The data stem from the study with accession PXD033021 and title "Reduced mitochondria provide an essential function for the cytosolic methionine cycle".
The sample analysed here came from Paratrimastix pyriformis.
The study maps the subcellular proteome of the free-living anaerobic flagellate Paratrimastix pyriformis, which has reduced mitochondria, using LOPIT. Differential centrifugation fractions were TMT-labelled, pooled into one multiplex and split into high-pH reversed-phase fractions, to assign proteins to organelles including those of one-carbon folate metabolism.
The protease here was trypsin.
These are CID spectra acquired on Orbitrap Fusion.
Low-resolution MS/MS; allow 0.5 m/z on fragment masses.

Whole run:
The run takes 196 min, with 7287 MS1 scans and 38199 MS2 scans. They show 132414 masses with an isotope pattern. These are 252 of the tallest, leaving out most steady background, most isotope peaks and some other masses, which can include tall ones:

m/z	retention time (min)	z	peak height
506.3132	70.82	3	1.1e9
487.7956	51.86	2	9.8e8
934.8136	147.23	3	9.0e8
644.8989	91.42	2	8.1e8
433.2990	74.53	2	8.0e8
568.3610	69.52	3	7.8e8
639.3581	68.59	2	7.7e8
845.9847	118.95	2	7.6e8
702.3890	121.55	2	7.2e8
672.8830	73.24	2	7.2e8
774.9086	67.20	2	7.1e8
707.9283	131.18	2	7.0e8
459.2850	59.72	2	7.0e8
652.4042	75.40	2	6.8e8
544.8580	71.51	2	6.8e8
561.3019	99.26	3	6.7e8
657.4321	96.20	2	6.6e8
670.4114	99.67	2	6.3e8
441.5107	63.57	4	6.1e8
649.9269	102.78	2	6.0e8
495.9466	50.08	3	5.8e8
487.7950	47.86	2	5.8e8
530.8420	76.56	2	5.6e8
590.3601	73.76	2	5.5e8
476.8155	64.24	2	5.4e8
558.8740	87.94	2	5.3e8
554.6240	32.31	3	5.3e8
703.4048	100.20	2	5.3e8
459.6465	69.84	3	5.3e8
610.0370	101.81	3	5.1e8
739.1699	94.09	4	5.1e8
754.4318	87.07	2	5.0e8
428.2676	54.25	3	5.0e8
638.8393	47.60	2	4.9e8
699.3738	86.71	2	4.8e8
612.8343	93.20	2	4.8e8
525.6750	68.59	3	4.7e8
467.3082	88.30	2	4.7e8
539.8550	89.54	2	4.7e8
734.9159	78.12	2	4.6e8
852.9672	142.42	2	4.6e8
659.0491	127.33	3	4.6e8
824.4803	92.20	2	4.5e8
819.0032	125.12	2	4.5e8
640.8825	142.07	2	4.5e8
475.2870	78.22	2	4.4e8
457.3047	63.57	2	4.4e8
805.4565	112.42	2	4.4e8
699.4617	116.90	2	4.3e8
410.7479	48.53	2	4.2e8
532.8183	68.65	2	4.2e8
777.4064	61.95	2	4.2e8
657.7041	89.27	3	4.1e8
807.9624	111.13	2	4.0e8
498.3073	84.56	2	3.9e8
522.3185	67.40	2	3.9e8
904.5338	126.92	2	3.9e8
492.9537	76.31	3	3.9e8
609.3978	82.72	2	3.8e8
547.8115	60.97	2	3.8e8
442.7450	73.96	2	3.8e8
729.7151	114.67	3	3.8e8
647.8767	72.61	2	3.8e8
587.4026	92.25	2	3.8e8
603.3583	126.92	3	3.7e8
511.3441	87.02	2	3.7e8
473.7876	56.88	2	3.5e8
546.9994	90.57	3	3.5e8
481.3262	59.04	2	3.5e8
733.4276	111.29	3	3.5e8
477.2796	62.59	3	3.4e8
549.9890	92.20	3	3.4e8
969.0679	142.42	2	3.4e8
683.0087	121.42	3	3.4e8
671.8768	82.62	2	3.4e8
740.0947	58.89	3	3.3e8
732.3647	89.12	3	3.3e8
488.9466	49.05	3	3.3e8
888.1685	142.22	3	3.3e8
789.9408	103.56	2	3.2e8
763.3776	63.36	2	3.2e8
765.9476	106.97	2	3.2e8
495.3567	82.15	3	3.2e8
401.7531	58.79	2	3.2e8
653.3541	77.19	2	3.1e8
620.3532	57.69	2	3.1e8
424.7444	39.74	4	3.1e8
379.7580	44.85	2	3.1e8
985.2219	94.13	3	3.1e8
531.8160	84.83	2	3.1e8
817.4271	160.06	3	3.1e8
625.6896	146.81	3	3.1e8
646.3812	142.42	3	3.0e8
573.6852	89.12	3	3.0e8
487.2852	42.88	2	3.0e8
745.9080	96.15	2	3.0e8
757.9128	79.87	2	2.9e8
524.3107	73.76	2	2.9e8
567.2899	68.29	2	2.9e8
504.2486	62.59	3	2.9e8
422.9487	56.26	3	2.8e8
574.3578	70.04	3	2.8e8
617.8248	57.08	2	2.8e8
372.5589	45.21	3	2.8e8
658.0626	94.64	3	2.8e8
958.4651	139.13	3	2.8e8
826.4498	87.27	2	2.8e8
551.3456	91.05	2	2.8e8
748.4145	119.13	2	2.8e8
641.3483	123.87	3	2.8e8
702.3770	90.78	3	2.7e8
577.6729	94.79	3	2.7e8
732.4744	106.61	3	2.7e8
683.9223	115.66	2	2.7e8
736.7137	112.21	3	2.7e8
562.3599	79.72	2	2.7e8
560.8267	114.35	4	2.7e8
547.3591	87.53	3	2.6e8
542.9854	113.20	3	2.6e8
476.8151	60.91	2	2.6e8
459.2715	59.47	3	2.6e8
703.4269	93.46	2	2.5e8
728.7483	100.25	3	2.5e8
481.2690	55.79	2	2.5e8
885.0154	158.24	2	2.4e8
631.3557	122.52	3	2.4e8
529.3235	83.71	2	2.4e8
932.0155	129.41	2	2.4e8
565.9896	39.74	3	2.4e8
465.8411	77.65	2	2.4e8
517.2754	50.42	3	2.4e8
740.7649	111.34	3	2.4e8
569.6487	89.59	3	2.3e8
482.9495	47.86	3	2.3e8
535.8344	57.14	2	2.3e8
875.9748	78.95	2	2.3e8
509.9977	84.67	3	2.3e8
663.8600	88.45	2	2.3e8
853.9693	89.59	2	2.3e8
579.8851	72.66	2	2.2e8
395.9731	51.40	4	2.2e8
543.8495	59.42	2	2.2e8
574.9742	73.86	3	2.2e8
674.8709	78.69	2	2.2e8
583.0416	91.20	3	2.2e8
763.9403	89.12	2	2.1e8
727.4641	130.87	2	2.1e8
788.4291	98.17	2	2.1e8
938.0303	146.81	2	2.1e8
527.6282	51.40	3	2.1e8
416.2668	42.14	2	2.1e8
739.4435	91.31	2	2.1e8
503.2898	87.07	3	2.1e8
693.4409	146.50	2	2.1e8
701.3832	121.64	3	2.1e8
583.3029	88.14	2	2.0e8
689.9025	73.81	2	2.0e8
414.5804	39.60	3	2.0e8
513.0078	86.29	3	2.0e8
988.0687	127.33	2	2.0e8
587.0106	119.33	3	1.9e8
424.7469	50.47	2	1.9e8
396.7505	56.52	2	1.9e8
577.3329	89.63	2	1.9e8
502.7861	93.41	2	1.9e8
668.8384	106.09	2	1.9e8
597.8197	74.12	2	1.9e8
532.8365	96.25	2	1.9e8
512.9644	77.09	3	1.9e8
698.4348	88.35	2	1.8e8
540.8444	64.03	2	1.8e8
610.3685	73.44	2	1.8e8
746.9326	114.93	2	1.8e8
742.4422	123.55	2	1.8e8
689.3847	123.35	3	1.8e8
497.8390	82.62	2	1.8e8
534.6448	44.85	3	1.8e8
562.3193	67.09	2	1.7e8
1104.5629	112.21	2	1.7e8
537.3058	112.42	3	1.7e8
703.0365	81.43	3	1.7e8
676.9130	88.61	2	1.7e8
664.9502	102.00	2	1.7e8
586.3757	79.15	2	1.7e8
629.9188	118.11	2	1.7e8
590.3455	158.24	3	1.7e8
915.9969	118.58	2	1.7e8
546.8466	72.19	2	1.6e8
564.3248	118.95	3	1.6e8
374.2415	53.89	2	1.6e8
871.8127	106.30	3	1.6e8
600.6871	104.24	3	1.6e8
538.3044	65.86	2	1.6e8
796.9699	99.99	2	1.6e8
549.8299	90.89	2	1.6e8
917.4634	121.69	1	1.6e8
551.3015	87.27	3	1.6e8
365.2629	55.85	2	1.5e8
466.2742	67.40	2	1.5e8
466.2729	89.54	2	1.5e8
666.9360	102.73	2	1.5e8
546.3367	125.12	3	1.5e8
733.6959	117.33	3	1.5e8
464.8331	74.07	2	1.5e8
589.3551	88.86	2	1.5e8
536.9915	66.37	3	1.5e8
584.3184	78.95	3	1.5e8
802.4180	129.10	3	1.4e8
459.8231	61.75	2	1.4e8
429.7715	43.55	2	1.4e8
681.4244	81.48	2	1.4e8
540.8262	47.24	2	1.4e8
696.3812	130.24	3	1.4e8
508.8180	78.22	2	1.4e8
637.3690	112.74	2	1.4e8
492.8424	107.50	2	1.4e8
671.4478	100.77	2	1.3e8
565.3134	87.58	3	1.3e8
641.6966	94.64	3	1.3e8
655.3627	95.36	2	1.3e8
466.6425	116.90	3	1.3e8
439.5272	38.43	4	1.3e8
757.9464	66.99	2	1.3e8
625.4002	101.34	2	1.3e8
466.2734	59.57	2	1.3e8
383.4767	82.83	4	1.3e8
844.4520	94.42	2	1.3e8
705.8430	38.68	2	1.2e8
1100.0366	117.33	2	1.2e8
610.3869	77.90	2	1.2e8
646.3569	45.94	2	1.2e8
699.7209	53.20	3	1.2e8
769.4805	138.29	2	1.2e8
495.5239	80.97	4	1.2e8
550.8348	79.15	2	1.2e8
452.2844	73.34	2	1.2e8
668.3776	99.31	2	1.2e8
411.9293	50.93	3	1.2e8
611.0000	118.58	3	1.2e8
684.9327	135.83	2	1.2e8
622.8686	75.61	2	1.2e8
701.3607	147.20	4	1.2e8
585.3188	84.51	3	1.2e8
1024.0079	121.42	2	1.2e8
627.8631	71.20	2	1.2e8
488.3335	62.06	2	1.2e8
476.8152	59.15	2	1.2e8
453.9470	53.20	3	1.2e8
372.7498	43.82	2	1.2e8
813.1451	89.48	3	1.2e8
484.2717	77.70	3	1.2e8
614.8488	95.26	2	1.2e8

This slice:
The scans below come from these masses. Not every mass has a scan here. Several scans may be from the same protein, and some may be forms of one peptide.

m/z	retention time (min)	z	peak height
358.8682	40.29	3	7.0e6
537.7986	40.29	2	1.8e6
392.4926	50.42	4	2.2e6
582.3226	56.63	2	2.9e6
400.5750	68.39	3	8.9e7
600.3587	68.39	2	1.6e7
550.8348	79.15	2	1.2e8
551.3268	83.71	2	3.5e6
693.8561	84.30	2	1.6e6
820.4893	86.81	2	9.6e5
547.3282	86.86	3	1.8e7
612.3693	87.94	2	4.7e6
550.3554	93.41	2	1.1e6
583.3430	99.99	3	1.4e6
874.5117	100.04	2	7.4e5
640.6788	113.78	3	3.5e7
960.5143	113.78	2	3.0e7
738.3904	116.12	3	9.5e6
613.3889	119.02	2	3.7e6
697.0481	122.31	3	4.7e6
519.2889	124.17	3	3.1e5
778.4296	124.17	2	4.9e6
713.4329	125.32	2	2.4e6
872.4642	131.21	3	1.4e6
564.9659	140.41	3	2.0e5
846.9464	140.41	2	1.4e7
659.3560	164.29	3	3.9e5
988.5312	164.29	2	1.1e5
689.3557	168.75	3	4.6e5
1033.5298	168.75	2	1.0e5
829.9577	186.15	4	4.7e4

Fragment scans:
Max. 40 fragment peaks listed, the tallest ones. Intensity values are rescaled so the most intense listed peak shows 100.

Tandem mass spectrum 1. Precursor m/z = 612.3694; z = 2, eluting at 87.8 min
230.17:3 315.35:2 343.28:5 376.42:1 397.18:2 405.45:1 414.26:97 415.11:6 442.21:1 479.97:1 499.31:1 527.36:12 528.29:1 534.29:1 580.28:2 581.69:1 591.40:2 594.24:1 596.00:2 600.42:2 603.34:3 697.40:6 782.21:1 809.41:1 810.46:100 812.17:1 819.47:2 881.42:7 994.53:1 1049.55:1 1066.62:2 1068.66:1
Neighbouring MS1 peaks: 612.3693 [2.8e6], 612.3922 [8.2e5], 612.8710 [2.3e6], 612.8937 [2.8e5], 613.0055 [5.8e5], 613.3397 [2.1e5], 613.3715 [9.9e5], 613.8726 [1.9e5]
Ranked matches: {"(tmt)-LALPADPAAR": 0.99}
Annotated peaks:
230.17 3 none
315.35 2 a1
343.28 5 b1
376.42 1 none
397.18 2 none
405.45 1 none
414.26 97 y4 or b2
415.11 6 none
442.21 1 none
479.97 1 none
499.31 1 none
527.36 12 b3
528.29 1 b3 13C
534.29 1 none
580.28 2 none
581.69 1 none
591.40 2 none
594.24 1 none
596.00 2 none
600.42 2 y6
603.34 3 p-H2O²⁺
697.40 6 y7
782.21 1 none
809.41 1 none
810.46 100 y8
812.17 1 none
819.47 2 none
881.42 7 y9
994.53 1 none
1049.55 1 none
1066.62 2 none
1068.66 1 none

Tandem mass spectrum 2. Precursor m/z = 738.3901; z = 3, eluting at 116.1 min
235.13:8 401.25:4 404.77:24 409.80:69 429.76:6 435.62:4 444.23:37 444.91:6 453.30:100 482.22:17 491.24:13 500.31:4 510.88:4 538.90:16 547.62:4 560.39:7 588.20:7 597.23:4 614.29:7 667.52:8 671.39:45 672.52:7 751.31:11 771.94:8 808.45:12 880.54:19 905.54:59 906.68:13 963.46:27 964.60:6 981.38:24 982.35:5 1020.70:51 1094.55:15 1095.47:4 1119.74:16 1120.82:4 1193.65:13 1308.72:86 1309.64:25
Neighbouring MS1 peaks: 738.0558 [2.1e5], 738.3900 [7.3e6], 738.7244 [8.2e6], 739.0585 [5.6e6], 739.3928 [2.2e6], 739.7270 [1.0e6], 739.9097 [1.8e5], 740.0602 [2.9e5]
Ranked matches: {"(tmt)-DWGYETIVDPHGNVLIR": 0.99}
Annotated peaks:
235.13 8 none
401.25 4 y3
404.77 24 y7²⁺
409.80 69 none
429.76 6 none
435.62 4 none
444.23 37 none
444.91 6 none
453.30 100 y8²⁺
482.22 17 none
491.24 13 b6²⁺
500.31 4 y4
510.88 4 y9²⁺
538.90 16 none
547.62 4 none
560.39 7 none
588.20 7 none
597.23 4 none
614.29 7 y5
667.52 8 y12²⁺
671.39 45 y6
672.52 7 y6 13C
751.31 11 b4
771.94 8 b11²⁺
808.45 12 y7
880.54 19 b5
905.54 59 y8
906.68 13 y8 13C
963.46 27 b15²⁺ or b6-H2O
964.60 6 none
981.38 24 b6
982.35 5 b6 13C
1020.70 51 y9
1094.55 15 b7
1095.47 4 b7 13C
1119.74 16 y10
1120.82 4 y10 13C
1193.65 13 b8
1308.72 86 b9
1309.64 25 b9 13C

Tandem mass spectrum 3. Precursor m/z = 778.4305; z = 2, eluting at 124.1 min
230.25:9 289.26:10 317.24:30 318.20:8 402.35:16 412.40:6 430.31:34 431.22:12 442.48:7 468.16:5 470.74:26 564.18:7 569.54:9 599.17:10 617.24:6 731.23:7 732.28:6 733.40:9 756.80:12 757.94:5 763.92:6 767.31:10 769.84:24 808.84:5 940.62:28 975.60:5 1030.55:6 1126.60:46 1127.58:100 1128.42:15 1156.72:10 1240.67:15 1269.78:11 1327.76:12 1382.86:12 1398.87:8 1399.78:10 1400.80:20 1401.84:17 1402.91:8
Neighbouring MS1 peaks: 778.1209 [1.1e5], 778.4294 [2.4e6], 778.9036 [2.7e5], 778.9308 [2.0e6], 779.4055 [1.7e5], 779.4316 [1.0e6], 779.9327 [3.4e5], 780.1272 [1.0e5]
Ranked matches: {"(tmt)-SLPGFC(cam)TYLLR": 0.90}
Annotated peaks:
230.25 9 none
289.26 10 a1
317.24 30 b1
318.20 8 none
402.35 16 a2
412.40 6 b2-H2O
430.31 34 b2
431.22 12 b2 13C
442.48 7 none
468.16 5 none
470.74 26 none
564.18 7 none
569.54 9 none
599.17 10 none
617.24 6 none
731.23 7 b5
732.28 6 none
733.40 9 none
756.80 12 none
757.94 5 none
763.92 6 none
767.31 10 none
769.84 24 none
808.84 5 none
940.62 28 none
975.60 5 none
1030.55 6 none
1126.60 46 y9
1127.58 100 a8
1128.42 15 none
1156.72 10 none
1240.67 15 a9
1269.78 11 none
1327.76 12 none
1382.86 12 none
1398.87 8 none
1399.78 10 none
1400.80 20 none
1401.84 17 none
1402.91 8 none

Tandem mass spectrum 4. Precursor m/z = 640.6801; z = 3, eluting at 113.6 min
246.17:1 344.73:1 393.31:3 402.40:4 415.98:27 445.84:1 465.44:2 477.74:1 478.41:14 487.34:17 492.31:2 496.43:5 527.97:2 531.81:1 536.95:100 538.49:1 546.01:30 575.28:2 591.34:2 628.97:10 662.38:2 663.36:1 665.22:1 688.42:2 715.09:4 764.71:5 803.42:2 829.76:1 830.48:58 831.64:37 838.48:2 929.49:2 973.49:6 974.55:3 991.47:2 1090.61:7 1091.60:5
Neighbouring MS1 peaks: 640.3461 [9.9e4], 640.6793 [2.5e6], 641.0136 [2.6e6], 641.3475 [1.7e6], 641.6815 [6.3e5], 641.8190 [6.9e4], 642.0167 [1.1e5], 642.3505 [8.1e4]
Ranked matches: {"(tmt)-ANC(cam)IDSTVPAAVVFAR": 0.99}
Annotated peaks:
246.17 1 y2
344.73 1 none
393.31 3 y3
402.40 4 b5²⁺
415.98 27 y8²⁺
445.84 1 none
465.44 2 y9²⁺
477.74 1 none
478.41 14 none
487.34 17 b7-H2O²⁺
492.31 2 y4
496.43 5 b7²⁺
527.97 2 none
531.81 1 none
536.95 100 b8-H2O²⁺
538.49 1 none
546.01 30 b8²⁺
575.28 2 b3
591.34 2 y5
628.97 10 none
662.38 2 y6
663.36 1 y6 13C
665.22 1 none
688.42 2 b4
715.09 4 b12²⁺
764.71 5 none
803.42 2 b5
829.76 1 none
830.48 58 y8
831.64 37 y8 13C
838.48 2 none
929.49 2 none
973.49 6 b7-H2O
974.55 3 b7-H2O 13C
991.47 2 b7
1090.61 7 b8
1091.60 5 b8 13C

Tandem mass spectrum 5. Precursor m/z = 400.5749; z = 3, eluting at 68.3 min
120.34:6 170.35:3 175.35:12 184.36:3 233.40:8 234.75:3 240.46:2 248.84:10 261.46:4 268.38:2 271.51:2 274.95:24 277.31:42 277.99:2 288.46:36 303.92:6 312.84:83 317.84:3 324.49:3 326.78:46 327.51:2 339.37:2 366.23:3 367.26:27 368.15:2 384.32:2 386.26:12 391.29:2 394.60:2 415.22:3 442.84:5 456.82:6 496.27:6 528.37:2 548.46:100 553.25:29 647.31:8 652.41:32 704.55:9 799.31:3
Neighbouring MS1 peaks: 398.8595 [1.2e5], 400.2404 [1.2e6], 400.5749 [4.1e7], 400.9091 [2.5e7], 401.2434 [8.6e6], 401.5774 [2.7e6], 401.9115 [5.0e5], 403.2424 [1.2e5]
Ranked matches: {"(tmt)-HEGVFILR": 0.99}
Annotated peaks:
120.34 6 none
170.35 3 none
175.35 12 y1
184.36 3 b1²⁺
233.40 8 none
234.75 3 none
240.46 2 none
248.84 10 b2²⁺
261.46 4 none
268.38 2 none
271.51 2 none
274.95 24 y4²⁺
277.31 42 b3²⁺
277.99 2 none
288.46 36 y2
303.92 6 none
312.84 83 none
317.84 3 b4-H2O²⁺
324.49 3 y5²⁺
326.78 46 b4²⁺
327.51 2 none
339.37 2 a1
366.23 3 none
367.26 27 b1
368.15 2 b1 13C
384.32 2 none
386.26 12 none
391.29 2 b5-H2O²⁺
394.60 2 none
415.22 3 none
442.84 5 none
456.82 6 b6²⁺
496.27 6 b2
528.37 2 none
548.46 100 y4
553.25 29 b3
647.31 8 y5
652.41 32 b4
704.55 9 y6
799.31 3 b5

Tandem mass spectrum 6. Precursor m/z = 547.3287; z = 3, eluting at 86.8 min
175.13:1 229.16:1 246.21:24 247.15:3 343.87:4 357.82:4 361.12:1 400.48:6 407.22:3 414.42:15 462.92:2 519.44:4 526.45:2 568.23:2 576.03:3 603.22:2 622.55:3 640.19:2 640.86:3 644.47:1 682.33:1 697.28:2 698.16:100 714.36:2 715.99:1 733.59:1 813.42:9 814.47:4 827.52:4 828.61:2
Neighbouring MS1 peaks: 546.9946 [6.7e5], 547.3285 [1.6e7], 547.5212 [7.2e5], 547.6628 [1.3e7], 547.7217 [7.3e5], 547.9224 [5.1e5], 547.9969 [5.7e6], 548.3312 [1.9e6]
Ranked matches: {"(tmt)-RTNIIPIIEDAR": 0.99}
Annotated peaks:
175.13 1 none
229.16 1 none
246.21 24 y2
247.15 3 none
343.87 4 none
357.82 4 b4²⁺
361.12 1 none
400.48 6 none
407.22 3 y7²⁺
414.42 15 b5²⁺
462.92 2 b6²⁺
519.44 4 b7²⁺
526.45 2 none
568.23 2 none
576.03 3 b8²⁺
603.22 2 y5
622.55 3 none
640.19 2 none
640.86 3 none
644.47 1 none
682.33 1 none
697.28 2 none
698.16 100 b10²⁺
714.36 2 none
715.99 1 none
733.59 1 none
813.42 9 y7
814.47 4 y7 13C
827.52 4 b5
828.61 2 b5 13C

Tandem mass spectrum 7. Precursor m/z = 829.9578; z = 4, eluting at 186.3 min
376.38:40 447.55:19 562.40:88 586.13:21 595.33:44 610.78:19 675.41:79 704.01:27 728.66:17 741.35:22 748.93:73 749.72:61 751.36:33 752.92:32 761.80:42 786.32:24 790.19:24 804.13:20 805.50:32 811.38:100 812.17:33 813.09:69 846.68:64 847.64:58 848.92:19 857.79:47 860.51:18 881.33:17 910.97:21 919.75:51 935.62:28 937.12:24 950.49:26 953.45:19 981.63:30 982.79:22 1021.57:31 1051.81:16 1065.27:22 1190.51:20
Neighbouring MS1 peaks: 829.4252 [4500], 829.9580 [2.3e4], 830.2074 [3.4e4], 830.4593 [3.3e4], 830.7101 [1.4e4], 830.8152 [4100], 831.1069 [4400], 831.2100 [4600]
Ranked matches: {"(tmt)-MLVGMVDTIFADVAQPNQAQIVAIN(deam)AK(tmt)": 0.80}
Annotated peaks:
376.38 40 y1
447.55 19 y2
562.40 88 y3
586.13 21 none
595.33 44 none
610.78 19 none
675.41 79 y4
704.01 27 none
728.66 17 y5-H2O
741.35 22 none
748.93 73 none
749.72 61 none
751.36 33 none
752.92 32 none
761.80 42 none
786.32 24 none
790.19 24 none
804.13 20 none
805.50 32 none
811.38 100 b13²⁺
812.17 33 none
813.09 69 y13²⁺
846.68 64 none
847.64 58 none
848.92 19 y14²⁺
857.79 47 none
860.51 18 b6
881.33 17 none
910.97 21 b15²⁺
919.75 51 none
935.62 28 none
937.12 24 none
950.49 26 b16-H2O²⁺
953.45 19 none
981.63 30 none
982.79 22 none
1021.57 31 none
1051.81 16 none
1065.27 22 none
1190.51 20 none

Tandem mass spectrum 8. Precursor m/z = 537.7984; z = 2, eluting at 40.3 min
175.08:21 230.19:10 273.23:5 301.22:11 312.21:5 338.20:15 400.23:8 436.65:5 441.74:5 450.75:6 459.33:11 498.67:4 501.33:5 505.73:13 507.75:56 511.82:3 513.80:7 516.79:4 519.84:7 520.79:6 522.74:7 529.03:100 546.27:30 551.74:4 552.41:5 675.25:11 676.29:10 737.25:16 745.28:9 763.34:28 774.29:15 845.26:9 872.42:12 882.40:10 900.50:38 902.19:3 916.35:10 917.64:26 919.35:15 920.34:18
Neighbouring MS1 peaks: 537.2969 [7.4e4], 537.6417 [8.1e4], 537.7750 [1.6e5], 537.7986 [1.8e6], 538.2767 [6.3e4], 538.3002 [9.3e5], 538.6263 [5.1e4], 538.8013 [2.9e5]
Ranked matches: {"(tmt)-AVEFSHR": 0.99}
Annotated peaks:
175.08 21 y1
230.19 10 none
273.23 5 a1
301.22 11 b1
312.21 5 y2
338.20 15 y5²⁺
400.23 8 b2
436.65 5 none
441.74 5 none
450.75 6 b6²⁺
459.33 11 none
498.67 4 none
501.33 5 a3
505.73 13 none
507.75 56 none
511.82 3 none
513.80 7 none
516.79 4 none
519.84 7 none
520.79 6 none
522.74 7 none
529.03 100 p-H2O²⁺
546.27 30 y4
551.74 4 none
552.41 5 none
675.25 11 y5
676.29 10 none
737.25 16 none
745.28 9 b5-H2O
763.34 28 b5
774.29 15 y6
845.26 9 none
872.42 12 a6
882.40 10 b6-H2O
900.50 38 b6
902.19 3 none
916.35 10 none
917.64 26 none
919.35 15 none
920.34 18 none

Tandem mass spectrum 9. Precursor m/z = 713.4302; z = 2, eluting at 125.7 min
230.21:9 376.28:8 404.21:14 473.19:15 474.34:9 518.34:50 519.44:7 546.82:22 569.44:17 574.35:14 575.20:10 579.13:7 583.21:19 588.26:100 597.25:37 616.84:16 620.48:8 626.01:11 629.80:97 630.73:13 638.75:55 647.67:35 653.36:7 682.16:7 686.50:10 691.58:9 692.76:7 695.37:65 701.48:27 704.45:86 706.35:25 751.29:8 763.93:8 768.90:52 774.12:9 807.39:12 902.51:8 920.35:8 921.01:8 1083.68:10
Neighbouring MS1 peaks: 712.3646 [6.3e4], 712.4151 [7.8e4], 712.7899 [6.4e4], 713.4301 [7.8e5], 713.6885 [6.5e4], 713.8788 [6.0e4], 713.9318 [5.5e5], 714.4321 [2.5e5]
Ranked matches: {"(tmt)-ILLHTLDGTTL": 0.99}
Annotated peaks:
230.21 9 none
376.28 8 none
404.21 14 b5²⁺
473.19 15 none
474.34 9 none
518.34 50 b7²⁺
519.44 7 none
546.82 22 b8²⁺
569.44 17 b3
574.35 14 none
575.20 10 none
579.13 7 none
583.21 19 none
588.26 100 none
597.25 37 b9²⁺
616.84 16 none
620.48 8 none
626.01 11 none
629.80 97 none
630.73 13 none
638.75 55 none
647.67 35 none
653.36 7 none
682.16 7 none
686.50 10 none
691.58 9 none
692.76 7 none
695.37 65 none
701.48 27 none
704.45 86 p-H2O²⁺
706.35 25 b4
751.29 8 none
763.93 8 none
768.90 52 none
774.12 9 none
807.39 12 b5
902.51 8 b6-H2O
920.35 8 b6
921.01 8 none
1083.68 10 y10

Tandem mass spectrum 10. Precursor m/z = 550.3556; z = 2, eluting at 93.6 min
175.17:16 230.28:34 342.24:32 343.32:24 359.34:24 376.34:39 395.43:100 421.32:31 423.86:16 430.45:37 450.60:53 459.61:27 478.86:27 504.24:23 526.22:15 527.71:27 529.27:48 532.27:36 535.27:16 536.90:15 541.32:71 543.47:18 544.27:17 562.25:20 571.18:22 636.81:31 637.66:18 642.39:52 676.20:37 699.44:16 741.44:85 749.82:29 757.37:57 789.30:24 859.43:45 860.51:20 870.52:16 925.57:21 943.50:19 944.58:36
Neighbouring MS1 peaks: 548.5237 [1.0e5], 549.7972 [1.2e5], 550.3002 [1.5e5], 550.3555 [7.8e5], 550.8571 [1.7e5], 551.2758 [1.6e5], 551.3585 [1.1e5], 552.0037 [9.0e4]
Ranked matches: {"(tmt)-LSVLVPSR": 0.75}
Annotated peaks:
175.17 16 y1
230.28 34 none
342.24 32 none
343.32 24 none
359.34 24 y3
376.34 39 none
395.43 100 none
421.32 31 none
423.86 16 none
430.45 37 none
450.60 53 none
459.61 27 none
478.86 27 none
504.24 23 none
526.22 15 none
527.71 27 none
529.27 48 b3
532.27 36 none
535.27 16 none
536.90 15 none
541.32 71 p-H2O²⁺
543.47 18 none
544.27 17 none
562.25 20 none
571.18 22 y5
636.81 31 none
637.66 18 none
642.39 52 b4
676.20 37 none
699.44 16 none
741.44 85 b5
749.82 29 none
757.37 57 y7
789.30 24 none
859.43 45 none
860.51 20 none
870.52 16 none
925.57 21 b7
943.50 19 none
944.58 36 none

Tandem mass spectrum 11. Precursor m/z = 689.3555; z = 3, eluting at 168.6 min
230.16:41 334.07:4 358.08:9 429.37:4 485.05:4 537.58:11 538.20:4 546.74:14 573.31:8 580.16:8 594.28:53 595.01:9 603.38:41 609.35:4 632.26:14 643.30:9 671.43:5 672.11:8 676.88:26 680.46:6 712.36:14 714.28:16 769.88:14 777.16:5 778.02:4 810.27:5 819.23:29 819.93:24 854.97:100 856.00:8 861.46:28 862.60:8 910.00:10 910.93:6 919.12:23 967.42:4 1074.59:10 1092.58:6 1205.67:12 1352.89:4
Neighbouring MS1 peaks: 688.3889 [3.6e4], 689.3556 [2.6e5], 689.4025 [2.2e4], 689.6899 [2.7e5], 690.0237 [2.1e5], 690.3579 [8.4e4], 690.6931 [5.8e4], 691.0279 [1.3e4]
Ranked matches: {"(tmt)-MLVGM(ox)VDTIFADVAQPN": 0.90, "(tmt)-M(ox)LVGMVDTIFADVAQPN": 0.10}
Annotated peaks under the best match:
230.16 41 y2
334.07 4 none
358.08 9 y3
429.37 4 y4
485.05 4 none
537.58 11 none
538.20 4 none
546.74 14 b8²⁺
573.31 8 b3
580.16 8 none
594.28 53 b9-H2O²⁺
595.01 9 none
603.38 41 b9²⁺
609.35 4 none
632.26 14 none
643.30 9 y6
671.43 5 none
672.11 8 none
676.88 26 b10²⁺
680.46 6 none
712.36 14 b11²⁺
714.28 16 y7
769.88 14 b12²⁺
777.16 5 none
778.02 4 none
810.27 5 none
819.23 29 b13²⁺
819.93 24 none
854.97 100 b14²⁺
856.00 8 none
861.46 28 y8
862.60 8 y8 13C
910.00 10 b15-H2O²⁺
910.93 6 none
919.12 23 b15²⁺
967.42 4 b16²⁺
1074.59 10 b8-H2O
1092.58 6 b8
1205.67 12 b9
1352.89 4 b10

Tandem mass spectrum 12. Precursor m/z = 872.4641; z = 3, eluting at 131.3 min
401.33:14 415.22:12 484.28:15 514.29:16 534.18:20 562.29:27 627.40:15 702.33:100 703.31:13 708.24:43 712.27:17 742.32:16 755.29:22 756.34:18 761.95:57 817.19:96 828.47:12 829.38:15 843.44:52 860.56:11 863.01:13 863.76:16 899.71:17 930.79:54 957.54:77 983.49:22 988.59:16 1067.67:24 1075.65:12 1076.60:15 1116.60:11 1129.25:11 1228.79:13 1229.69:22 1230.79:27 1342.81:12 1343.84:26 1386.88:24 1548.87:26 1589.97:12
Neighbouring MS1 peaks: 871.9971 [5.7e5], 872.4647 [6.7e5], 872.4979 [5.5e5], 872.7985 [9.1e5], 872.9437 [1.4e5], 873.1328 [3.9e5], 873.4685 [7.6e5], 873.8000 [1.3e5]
Ranked matches: {"(tmt)-ESPPDIDTGFFLHIDPATGK(tmt)": 0.90}
Annotated peaks:
401.33 14 none
415.22 12 y2-H2O
484.28 15 none
514.29 16 none
534.18 20 y3
562.29 27 none
627.40 15 none
702.33 100 y5
703.31 13 y5 13C
708.24 43 none
712.27 17 none
742.32 16 none
755.29 22 b5
756.34 18 none
761.95 57 none
817.19 96 y13²⁺ or y6
828.47 12 none
829.38 15 none
843.44 52 b13²⁺
860.56 11 none
863.01 13 none
863.76 16 none
899.71 17 none
930.79 54 y15²⁺ or y7
957.54 77 b15²⁺
983.49 22 b7
988.59 16 y16²⁺
1067.67 24 y8
1075.65 12 none
1076.60 15 y18-H2O²⁺
1116.60 11 none
1129.25 11 y19²⁺
1228.79 13 none
1229.69 22 none
1230.79 27 none
1342.81 12 none
1343.84 26 none
1386.88 24 none
1548.87 26 b12
1589.97 12 none

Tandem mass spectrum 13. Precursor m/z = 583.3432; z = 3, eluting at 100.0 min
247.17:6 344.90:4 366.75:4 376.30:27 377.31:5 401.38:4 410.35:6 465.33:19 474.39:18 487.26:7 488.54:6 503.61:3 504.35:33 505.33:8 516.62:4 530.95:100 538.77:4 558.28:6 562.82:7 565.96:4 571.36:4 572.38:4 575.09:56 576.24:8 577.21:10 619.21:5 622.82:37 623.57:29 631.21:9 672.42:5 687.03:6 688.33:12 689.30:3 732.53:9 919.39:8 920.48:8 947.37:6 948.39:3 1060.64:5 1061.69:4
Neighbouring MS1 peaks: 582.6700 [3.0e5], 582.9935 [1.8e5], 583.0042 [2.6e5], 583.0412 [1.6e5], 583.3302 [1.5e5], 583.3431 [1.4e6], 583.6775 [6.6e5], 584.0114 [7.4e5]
Ranked matches: {"(tmt)-C(cam)TQISQLIAQK(tmt)": 0.99}
Annotated peaks:
247.17 6 none
344.90 4 y4²⁺
366.75 4 none
376.30 27 y1
377.31 5 y1 13C
401.38 4 none
410.35 6 b5²⁺
465.33 19 y6²⁺ or b6-H2O²⁺
474.39 18 b6²⁺
487.26 7 y2-NH3
488.54 6 none
503.61 3 none
504.35 33 y2
505.33 8 y2 13C
516.62 4 none
530.95 100 b7²⁺
538.77 4 none
558.28 6 y3-NH3
562.82 7 none
565.96 4 none
571.36 4 none
572.38 4 none
575.09 56 y3
576.24 8 y3 13C
577.21 10 none
619.21 5 b3
622.82 37 b9²⁺
623.57 29 none
631.21 9 none
672.42 5 none
687.03 6 b10²⁺
688.33 12 y4
689.30 3 y4 13C
732.53 9 b4
919.39 8 none
920.48 8 none
947.37 6 b6
948.39 3 b6 13C
1060.64 5 b7
1061.69 4 b7 13C

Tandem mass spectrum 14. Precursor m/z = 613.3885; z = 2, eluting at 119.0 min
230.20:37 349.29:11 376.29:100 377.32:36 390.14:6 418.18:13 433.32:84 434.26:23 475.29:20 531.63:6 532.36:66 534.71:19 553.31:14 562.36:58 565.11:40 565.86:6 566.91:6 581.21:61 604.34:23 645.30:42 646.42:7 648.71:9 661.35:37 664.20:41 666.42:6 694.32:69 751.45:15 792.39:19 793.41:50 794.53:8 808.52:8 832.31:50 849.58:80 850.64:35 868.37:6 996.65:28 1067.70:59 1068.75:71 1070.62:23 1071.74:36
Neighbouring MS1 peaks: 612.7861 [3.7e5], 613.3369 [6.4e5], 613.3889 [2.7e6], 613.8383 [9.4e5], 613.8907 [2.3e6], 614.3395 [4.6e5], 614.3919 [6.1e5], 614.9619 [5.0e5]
Ranked matches: {"(tmt)-FGFLVGK(tmt)": 0.99}
Annotated peaks:
230.20 37 none
349.29 11 a1
376.29 100 y1
377.32 36 none
390.14 6 none
418.18 13 none
433.32 84 y2
434.26 23 none
475.29 20 none
531.63 6 none
532.36 66 y3
534.71 19 none
553.31 14 a3
562.36 58 none
565.11 40 none
565.86 6 none
566.91 6 none
581.21 61 b3
604.34 23 p-H2O²⁺
645.30 42 y4
646.42 7 y4 13C
648.71 9 none
661.35 37 none
664.20 41 none
666.42 6 a4
694.32 69 b4
751.45 15 none
792.39 19 y5
793.41 50 b5
794.53 8 b5 13C
808.52 8 none
832.31 50 none
849.58 80 y6
850.64 35 y6 13C
868.37 6 none
996.65 28 none
1067.70 59 none
1068.75 71 none
1070.62 23 none
1071.74 36 none

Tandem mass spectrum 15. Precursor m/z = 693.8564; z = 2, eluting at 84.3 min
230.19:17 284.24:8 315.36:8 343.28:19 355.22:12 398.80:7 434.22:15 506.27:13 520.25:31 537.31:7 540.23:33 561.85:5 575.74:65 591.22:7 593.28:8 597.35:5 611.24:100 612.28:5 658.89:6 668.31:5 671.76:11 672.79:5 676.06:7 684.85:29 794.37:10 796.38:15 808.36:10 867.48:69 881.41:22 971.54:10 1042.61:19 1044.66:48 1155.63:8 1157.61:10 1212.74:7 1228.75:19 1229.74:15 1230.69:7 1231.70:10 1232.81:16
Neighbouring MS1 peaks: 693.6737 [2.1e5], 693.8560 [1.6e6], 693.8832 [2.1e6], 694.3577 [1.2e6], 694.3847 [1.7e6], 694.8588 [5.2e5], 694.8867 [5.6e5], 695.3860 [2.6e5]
Ranked matches: {"(tmt)-VAHMGAAPDAAF": 0.99}
Annotated peaks:
230.19 17 none
284.24 8 none
315.36 8 none
343.28 19 none
355.22 12 none
398.80 7 b6²⁺
434.22 15 b7²⁺
506.27 13 none
520.25 31 y5
537.31 7 b3
540.23 33 b9²⁺
561.85 5 none
575.74 65 b10²⁺
591.22 7 y6
593.28 8 none
597.35 5 none
611.24 100 b11²⁺
612.28 5 none
658.89 6 none
668.31 5 b4
671.76 11 none
672.79 5 none
676.06 7 none
684.85 29 p-H2O²⁺
794.37 10 none
796.38 15 b6
808.36 10 none
867.48 69 b7
881.41 22 none
971.54 10 none
1042.61 19 none
1044.66 48 none
1155.63 8 none
1157.61 10 none
1212.74 7 none
1228.75 19 none
1229.74 15 none
1230.69 7 none
1231.70 10 none
1232.81 16 none

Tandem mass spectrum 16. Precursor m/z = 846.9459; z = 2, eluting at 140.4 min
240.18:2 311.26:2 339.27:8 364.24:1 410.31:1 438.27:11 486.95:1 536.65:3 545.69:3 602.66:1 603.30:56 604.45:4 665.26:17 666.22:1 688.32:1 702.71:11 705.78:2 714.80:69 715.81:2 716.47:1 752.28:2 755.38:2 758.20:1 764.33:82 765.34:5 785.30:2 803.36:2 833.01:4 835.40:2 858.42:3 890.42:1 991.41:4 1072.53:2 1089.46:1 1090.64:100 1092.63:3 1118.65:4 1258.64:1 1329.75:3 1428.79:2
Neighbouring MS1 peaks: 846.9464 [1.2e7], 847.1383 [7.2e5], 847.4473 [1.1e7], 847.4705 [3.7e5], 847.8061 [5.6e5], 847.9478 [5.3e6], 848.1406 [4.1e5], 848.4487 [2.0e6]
Against scan 4, the neutral mass is about 227.14 Da lighter. The peaks in common include scan 4's b7 and b8. Moved by the same mass: that scan's y5 to 364.24 (y3 here), y8 to 603.30 (y6 here).
Ranked matches: {"(tmt)-ANC(cam)IDSTVPAAVVF": 0.99}
Annotated peaks:
240.18 2 none
311.26 2 none
339.27 8 none
364.24 1 y3
410.31 1 none
438.27 11 none
486.95 1 none
536.65 3 none
545.69 3 none
602.66 1 none
603.30 56 y6
604.45 4 y6 13C
665.26 17 none
666.22 1 none
688.32 1 none
702.71 11 y7
705.78 2 none
714.80 69 none
715.81 2 none
716.47 1 none
752.28 2 none
755.38 2 none
758.20 1 none
764.33 82 none
765.34 5 none
785.30 2 none
803.36 2 none
833.01 4 none
835.40 2 none
858.42 3 none
890.42 1 none
991.41 4 b7
1072.53 2 none
1089.46 1 none
1090.64 100 b8
1092.63 3 none
1118.65 4 y11
1258.64 1 b10
1329.75 3 b11
1428.79 2 b12

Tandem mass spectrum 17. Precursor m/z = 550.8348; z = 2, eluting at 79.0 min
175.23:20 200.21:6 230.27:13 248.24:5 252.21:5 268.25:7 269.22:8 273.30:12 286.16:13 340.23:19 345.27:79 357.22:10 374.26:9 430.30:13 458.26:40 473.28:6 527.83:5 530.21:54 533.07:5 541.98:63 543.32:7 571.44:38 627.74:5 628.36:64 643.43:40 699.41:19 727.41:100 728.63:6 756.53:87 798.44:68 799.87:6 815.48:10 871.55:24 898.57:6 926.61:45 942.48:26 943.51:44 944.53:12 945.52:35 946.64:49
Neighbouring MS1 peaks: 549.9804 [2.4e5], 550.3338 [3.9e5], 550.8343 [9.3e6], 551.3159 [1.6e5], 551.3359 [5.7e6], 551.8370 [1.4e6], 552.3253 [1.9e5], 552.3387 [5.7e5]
Ranked matches: {"(tmt)-DLLGVAQR": 0.99}
Annotated peaks:
175.23 20 y1
200.21 6 none
230.27 13 none
248.24 5 none
252.21 5 none
268.25 7 none
269.22 8 none
273.30 12 none
286.16 13 y2-NH3
340.23 19 none
345.27 79 b1
357.22 10 y3-NH3
374.26 9 y3
430.30 13 a2
458.26 40 b2
473.28 6 y4
527.83 5 none
530.21 54 y5
533.07 5 none
541.98 63 p-H2O²⁺
543.32 7 a3
571.44 38 b3
627.74 5 none
628.36 64 b4
643.43 40 y6
699.41 19 a5
727.41 100 b5
728.63 6 none
756.53 87 y7
798.44 68 b6
799.87 6 none
815.48 10 none
871.55 24 none
898.57 6 a7
926.61 45 b7
942.48 26 none
943.51 44 none
944.53 12 none
945.52 35 none
946.64 49 none

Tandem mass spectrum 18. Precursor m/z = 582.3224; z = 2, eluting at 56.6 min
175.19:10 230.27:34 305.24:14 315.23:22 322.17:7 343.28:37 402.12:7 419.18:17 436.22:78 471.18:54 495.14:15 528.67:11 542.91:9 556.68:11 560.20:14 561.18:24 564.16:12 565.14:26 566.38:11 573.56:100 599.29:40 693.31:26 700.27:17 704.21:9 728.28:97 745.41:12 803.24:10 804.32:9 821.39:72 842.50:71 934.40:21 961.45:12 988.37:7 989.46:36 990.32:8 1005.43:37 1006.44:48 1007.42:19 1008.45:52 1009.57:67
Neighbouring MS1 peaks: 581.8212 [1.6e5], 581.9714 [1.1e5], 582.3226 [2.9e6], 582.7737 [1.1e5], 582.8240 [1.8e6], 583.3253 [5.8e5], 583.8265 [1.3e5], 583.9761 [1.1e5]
Ranked matches: {"(tmt)-LQQENFR": 0.99}
Annotated peaks:
175.19 10 y1
230.27 34 none
305.24 14 y2-NH3
315.23 22 a1
322.17 7 y2
343.28 37 b1
402.12 7 y6-H2O²⁺
419.18 17 y3-NH3
436.22 78 y3
471.18 54 b2
495.14 15 none
528.67 11 none
542.91 9 none
556.68 11 none
560.20 14 none
561.18 24 none
564.16 12 none
565.14 26 y4
566.38 11 none
573.56 100 p-H2O²⁺
599.29 40 b3
693.31 26 y5
700.27 17 none
704.21 9 none
728.28 97 b4
745.41 12 none
803.24 10 y6-H2O
804.32 9 none
821.39 72 y6
842.50 71 b5
934.40 21 none
961.45 12 a6
988.37 7 none
989.46 36 b6
990.32 8 b6 13C
1005.43 37 none
1006.44 48 none
1007.42 19 none
1008.45 52 none
1009.57 67 none

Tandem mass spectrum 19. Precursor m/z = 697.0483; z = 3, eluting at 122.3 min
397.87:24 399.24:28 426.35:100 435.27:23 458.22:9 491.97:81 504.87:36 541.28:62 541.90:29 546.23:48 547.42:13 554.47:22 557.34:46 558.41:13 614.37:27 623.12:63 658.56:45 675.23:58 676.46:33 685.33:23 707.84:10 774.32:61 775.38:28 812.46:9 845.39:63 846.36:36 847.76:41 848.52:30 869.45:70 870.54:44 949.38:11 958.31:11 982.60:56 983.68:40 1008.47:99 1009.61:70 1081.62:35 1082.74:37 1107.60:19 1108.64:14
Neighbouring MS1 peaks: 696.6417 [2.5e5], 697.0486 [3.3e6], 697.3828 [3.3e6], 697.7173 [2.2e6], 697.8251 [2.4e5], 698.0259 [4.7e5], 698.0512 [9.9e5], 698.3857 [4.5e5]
Compared with scan 8, the neutral mass is about 1014.54 Da heavier. Recurring here: scan 8's y4, y5 and y6. Moved by the same mass, divided by the ion's charge: that scan's b6²⁺ to 958.31 (b16²⁺ here).
Ranked matches: {"(tmt)-DIVGPTGLVYAVEFSHR": 0.99}
Annotated peaks:
397.87 24 none
399.24 28 y3
426.35 100 none
435.27 23 b7²⁺
458.22 9 b2
491.97 81 b8²⁺
504.87 36 y8²⁺
541.28 62 b9²⁺
541.90 29 none
546.23 48 y4
547.42 13 y4 13C
554.47 22 y9²⁺
557.34 46 b3
558.41 13 b3 13C
614.37 27 b4
623.12 63 b10²⁺
658.56 45 b11²⁺
675.23 58 y5
676.46 33 none
685.33 23 none
707.84 10 b12²⁺
774.32 61 y6
775.38 28 y6 13C
812.46 9 b6
845.39 63 y7
846.36 36 y7 13C
847.76 41 none
848.52 30 none
869.45 70 b7
870.54 44 b7 13C
949.38 11 none
958.31 11 b16²⁺
982.60 56 b8
983.68 40 b8 13C
1008.47 99 y8
1009.61 70 y8 13C
1081.62 35 b9
1082.74 37 none
1107.60 19 y9
1108.64 14 y9 13C

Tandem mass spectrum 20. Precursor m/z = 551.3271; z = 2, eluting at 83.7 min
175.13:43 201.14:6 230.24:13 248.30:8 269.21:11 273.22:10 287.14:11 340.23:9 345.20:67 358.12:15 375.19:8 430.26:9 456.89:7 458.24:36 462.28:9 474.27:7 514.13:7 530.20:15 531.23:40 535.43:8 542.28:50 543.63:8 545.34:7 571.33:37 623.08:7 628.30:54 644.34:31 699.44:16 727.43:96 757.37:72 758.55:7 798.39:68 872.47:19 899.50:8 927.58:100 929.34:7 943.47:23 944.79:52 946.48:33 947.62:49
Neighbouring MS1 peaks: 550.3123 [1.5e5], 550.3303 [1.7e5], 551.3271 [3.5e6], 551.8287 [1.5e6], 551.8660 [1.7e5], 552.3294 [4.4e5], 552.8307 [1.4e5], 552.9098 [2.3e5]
Compared with scan 17, the neutral mass is about 0.98 Da heavier. The peaks in common include scan 17's b1, b2, b3, b4, b5, b6 and y1.
Ranked matches: {"(tmt)-DLLGVAQ(deam)R": 0.99}
Annotated peaks:
175.13 43 y1
201.14 6 none
230.24 13 none
248.30 8 none
269.21 11 none
273.22 10 none
287.14 11 y2-NH3
340.23 9 none
345.20 67 b1
358.12 15 y3-NH3
375.19 8 y3
430.26 9 a2
456.89 7 none
458.24 36 b2
462.28 9 none
474.27 7 y4
514.13 7 y5-NH3
530.20 15 none
531.23 40 y5
535.43 8 none
542.28 50 p-H2O²⁺
543.63 8 none
545.34 7 none
571.33 37 b3
623.08 7 none
628.30 54 b4
644.34 31 y6
699.44 16 a5
727.43 96 b5
757.37 72 y7
758.55 7 y7 13C
798.39 68 b6
872.47 19 none
899.50 8 a7
927.58 100 b7
929.34 7 none
943.47 23 none
944.79 52 none
946.48 33 none
947.62 49 none

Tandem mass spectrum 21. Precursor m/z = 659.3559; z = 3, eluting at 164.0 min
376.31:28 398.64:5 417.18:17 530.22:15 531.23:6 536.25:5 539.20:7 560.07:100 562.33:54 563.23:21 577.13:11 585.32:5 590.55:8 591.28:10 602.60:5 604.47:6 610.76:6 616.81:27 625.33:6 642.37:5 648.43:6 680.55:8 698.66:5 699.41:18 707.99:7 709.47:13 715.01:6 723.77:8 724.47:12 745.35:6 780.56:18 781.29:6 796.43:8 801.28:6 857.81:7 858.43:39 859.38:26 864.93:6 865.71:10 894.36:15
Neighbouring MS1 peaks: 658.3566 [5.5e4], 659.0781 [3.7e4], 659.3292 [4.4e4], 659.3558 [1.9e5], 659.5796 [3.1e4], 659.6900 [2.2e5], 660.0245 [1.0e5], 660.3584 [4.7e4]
Ranked matches: {"(ac)-M(ox)QVLSQLPGPASFWK(tmt)": 0.99}
Annotated peaks:
376.31 28 y1
398.64 5 none
417.18 17 b3
530.22 15 b4
531.23 6 b4 13C
536.25 5 none
539.20 7 none
560.07 100 y8²⁺
562.33 54 y2
563.23 21 y2 13C
577.13 11 none
585.32 5 none
590.55 8 none
591.28 10 b11²⁺
602.60 5 none
604.47 6 none
610.76 6 none
616.81 27 y9²⁺
625.33 6 b12-H2O²⁺
642.37 5 none
648.43 6 none
680.55 8 y10²⁺
698.66 5 none
699.41 18 none
707.99 7 b13²⁺
709.47 13 y3
715.01 6 none
723.77 8 none
724.47 12 none
745.35 6 b6
780.56 18 y12²⁺
781.29 6 none
796.43 8 y4
801.28 6 none
857.81 7 none
858.43 39 b7
859.38 26 b7 13C
864.93 6 none
865.71 10 none
894.36 15 y14²⁺

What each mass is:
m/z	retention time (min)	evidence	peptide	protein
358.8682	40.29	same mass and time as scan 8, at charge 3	(tmt)-AVEFSHR	rRNA 2'-O-methyltransferase fibrillarin (A0ABQ8UQ75)
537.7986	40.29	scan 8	(tmt)-AVEFSHR	rRNA 2'-O-methyltransferase fibrillarin (A0ABQ8UQ75)
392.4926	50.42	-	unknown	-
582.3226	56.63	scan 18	(tmt)-LQQENFR	rRNA 2'-O-methyltransferase fibrillarin (A0ABQ8UQ75)
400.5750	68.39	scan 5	(tmt)-HEGVFILR	rRNA 2'-O-methyltransferase fibrillarin (A0ABQ8UQ75)
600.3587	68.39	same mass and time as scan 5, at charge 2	(tmt)-HEGVFILR	rRNA 2'-O-methyltransferase fibrillarin (A0ABQ8UQ75)
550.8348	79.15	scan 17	(tmt)-DLLGVAQR	rRNA 2'-O-methyltransferase fibrillarin (A0ABQ8UQ75)
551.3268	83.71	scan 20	(tmt)-DLLGVAQ(deam)R	rRNA 2'-O-methyltransferase fibrillarin (A0ABQ8UQ75)
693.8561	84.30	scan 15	(tmt)-VAHMGAAPDAAF	Aminoacyl-histidine dipeptidase (A0ABQ8UM35)
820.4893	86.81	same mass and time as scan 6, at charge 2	(tmt)-RTNIIPIIEDAR	rRNA 2'-O-methyltransferase fibrillarin (A0ABQ8UQ75)
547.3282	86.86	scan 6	(tmt)-RTNIIPIIEDAR	rRNA 2'-O-methyltransferase fibrillarin (A0ABQ8UQ75)
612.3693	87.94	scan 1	(tmt)-LALPADPAAR	Aminoacyl-histidine dipeptidase (A0ABQ8UM35)
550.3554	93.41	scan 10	(tmt)-LSVLVPSR (uncertain)	-
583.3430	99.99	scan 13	(tmt)-C(cam)TQISQLIAQK(tmt)	Aminoacyl-histidine dipeptidase (A0ABQ8UM35)
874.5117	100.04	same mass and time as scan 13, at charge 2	(tmt)-C(cam)TQISQLIAQK(tmt)	Aminoacyl-histidine dipeptidase (A0ABQ8UM35)
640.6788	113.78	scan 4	(tmt)-ANC(cam)IDSTVPAAVVFAR	rRNA 2'-O-methyltransferase fibrillarin (A0ABQ8UQ75)
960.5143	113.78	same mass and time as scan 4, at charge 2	(tmt)-ANC(cam)IDSTVPAAVVFAR	rRNA 2'-O-methyltransferase fibrillarin (A0ABQ8UQ75)
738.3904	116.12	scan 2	(tmt)-DWGYETIVDPHGNVLIR	Aminoacyl-histidine dipeptidase (A0ABQ8UM35)
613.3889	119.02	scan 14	(tmt)-FGFLVGK(tmt)	Uncharacterized protein (A0ABQ8UPL8)
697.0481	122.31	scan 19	(tmt)-DIVGPTGLVYAVEFSHR	rRNA 2'-O-methyltransferase fibrillarin (A0ABQ8UQ75)
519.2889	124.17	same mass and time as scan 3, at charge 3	(tmt)-SLPGFC(cam)TYLLR	Aminoacyl-histidine dipeptidase (A0ABQ8UM35)
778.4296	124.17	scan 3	(tmt)-SLPGFC(cam)TYLLR	Aminoacyl-histidine dipeptidase (A0ABQ8UM35)
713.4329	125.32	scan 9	(tmt)-ILLHTLDGTTL	Aminoacyl-histidine dipeptidase (A0ABQ8UM35)
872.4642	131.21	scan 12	(tmt)-ESPPDIDTGFFLHIDPATGK(tmt)	Uncharacterized protein (A0ABQ8UPL8)
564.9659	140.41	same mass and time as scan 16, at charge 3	(tmt)-ANC(cam)IDSTVPAAVVF	rRNA 2'-O-methyltransferase fibrillarin (A0ABQ8UQ75)
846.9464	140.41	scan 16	(tmt)-ANC(cam)IDSTVPAAVVF	rRNA 2'-O-methyltransferase fibrillarin (A0ABQ8UQ75)
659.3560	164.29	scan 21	(ac)-M(ox)QVLSQLPGPASFWK(tmt)	Aminoacyl-histidine dipeptidase (A0ABQ8UM35)
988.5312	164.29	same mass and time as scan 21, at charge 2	(ac)-M(ox)QVLSQLPGPASFWK(tmt)	Aminoacyl-histidine dipeptidase (A0ABQ8UM35)
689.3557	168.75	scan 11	(tmt)-MLVGM(ox)VDTIFADVAQPN (site uncertain)	rRNA 2'-O-methyltransferase fibrillarin (A0ABQ8UQ75)
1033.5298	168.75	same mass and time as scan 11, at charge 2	(tmt)-MLVGM(ox)VDTIFADVAQPN (site uncertain)	rRNA 2'-O-methyltransferase fibrillarin (A0ABQ8UQ75)
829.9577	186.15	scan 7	(tmt)-MLVGMVDTIFADVAQPNQAQIVAIN(deam)AK(tmt) (uncertain)	rRNA 2'-O-methyltransferase fibrillarin (A0ABQ8UQ75), if the peptide is right

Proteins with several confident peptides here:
- Scans 1, 2, 3, 9, 13, 15 and 21: 7 peptides of Aminoacyl-histidine dipeptidase (PAPYR_5756, A0ABQ8UM35). These scans cover residues 1-15, 30-40, 43-59, 261-271, 310-319, 348-359 and 547-557 of its 563 residues.
- Scans 4, 5, 6, 8, 11, 16, 17, 18, 19 and 20: 9 peptides of rRNA 2'-O-methyltransferase fibrillarin (PAPYR_3237, A0ABQ8UQ75). These scans cover residues 80-87, 169-185, 189-208, 215-231, 256-271 and 276-282 of its 317 residues. Scan 7 may belong here too.
- Scans 12 and 14: 2 peptides of Uncharacterized protein (PAPYR_3431, A0ABQ8UPL8). These scans cover residues 27-33 and 119-138 of its 516 residues.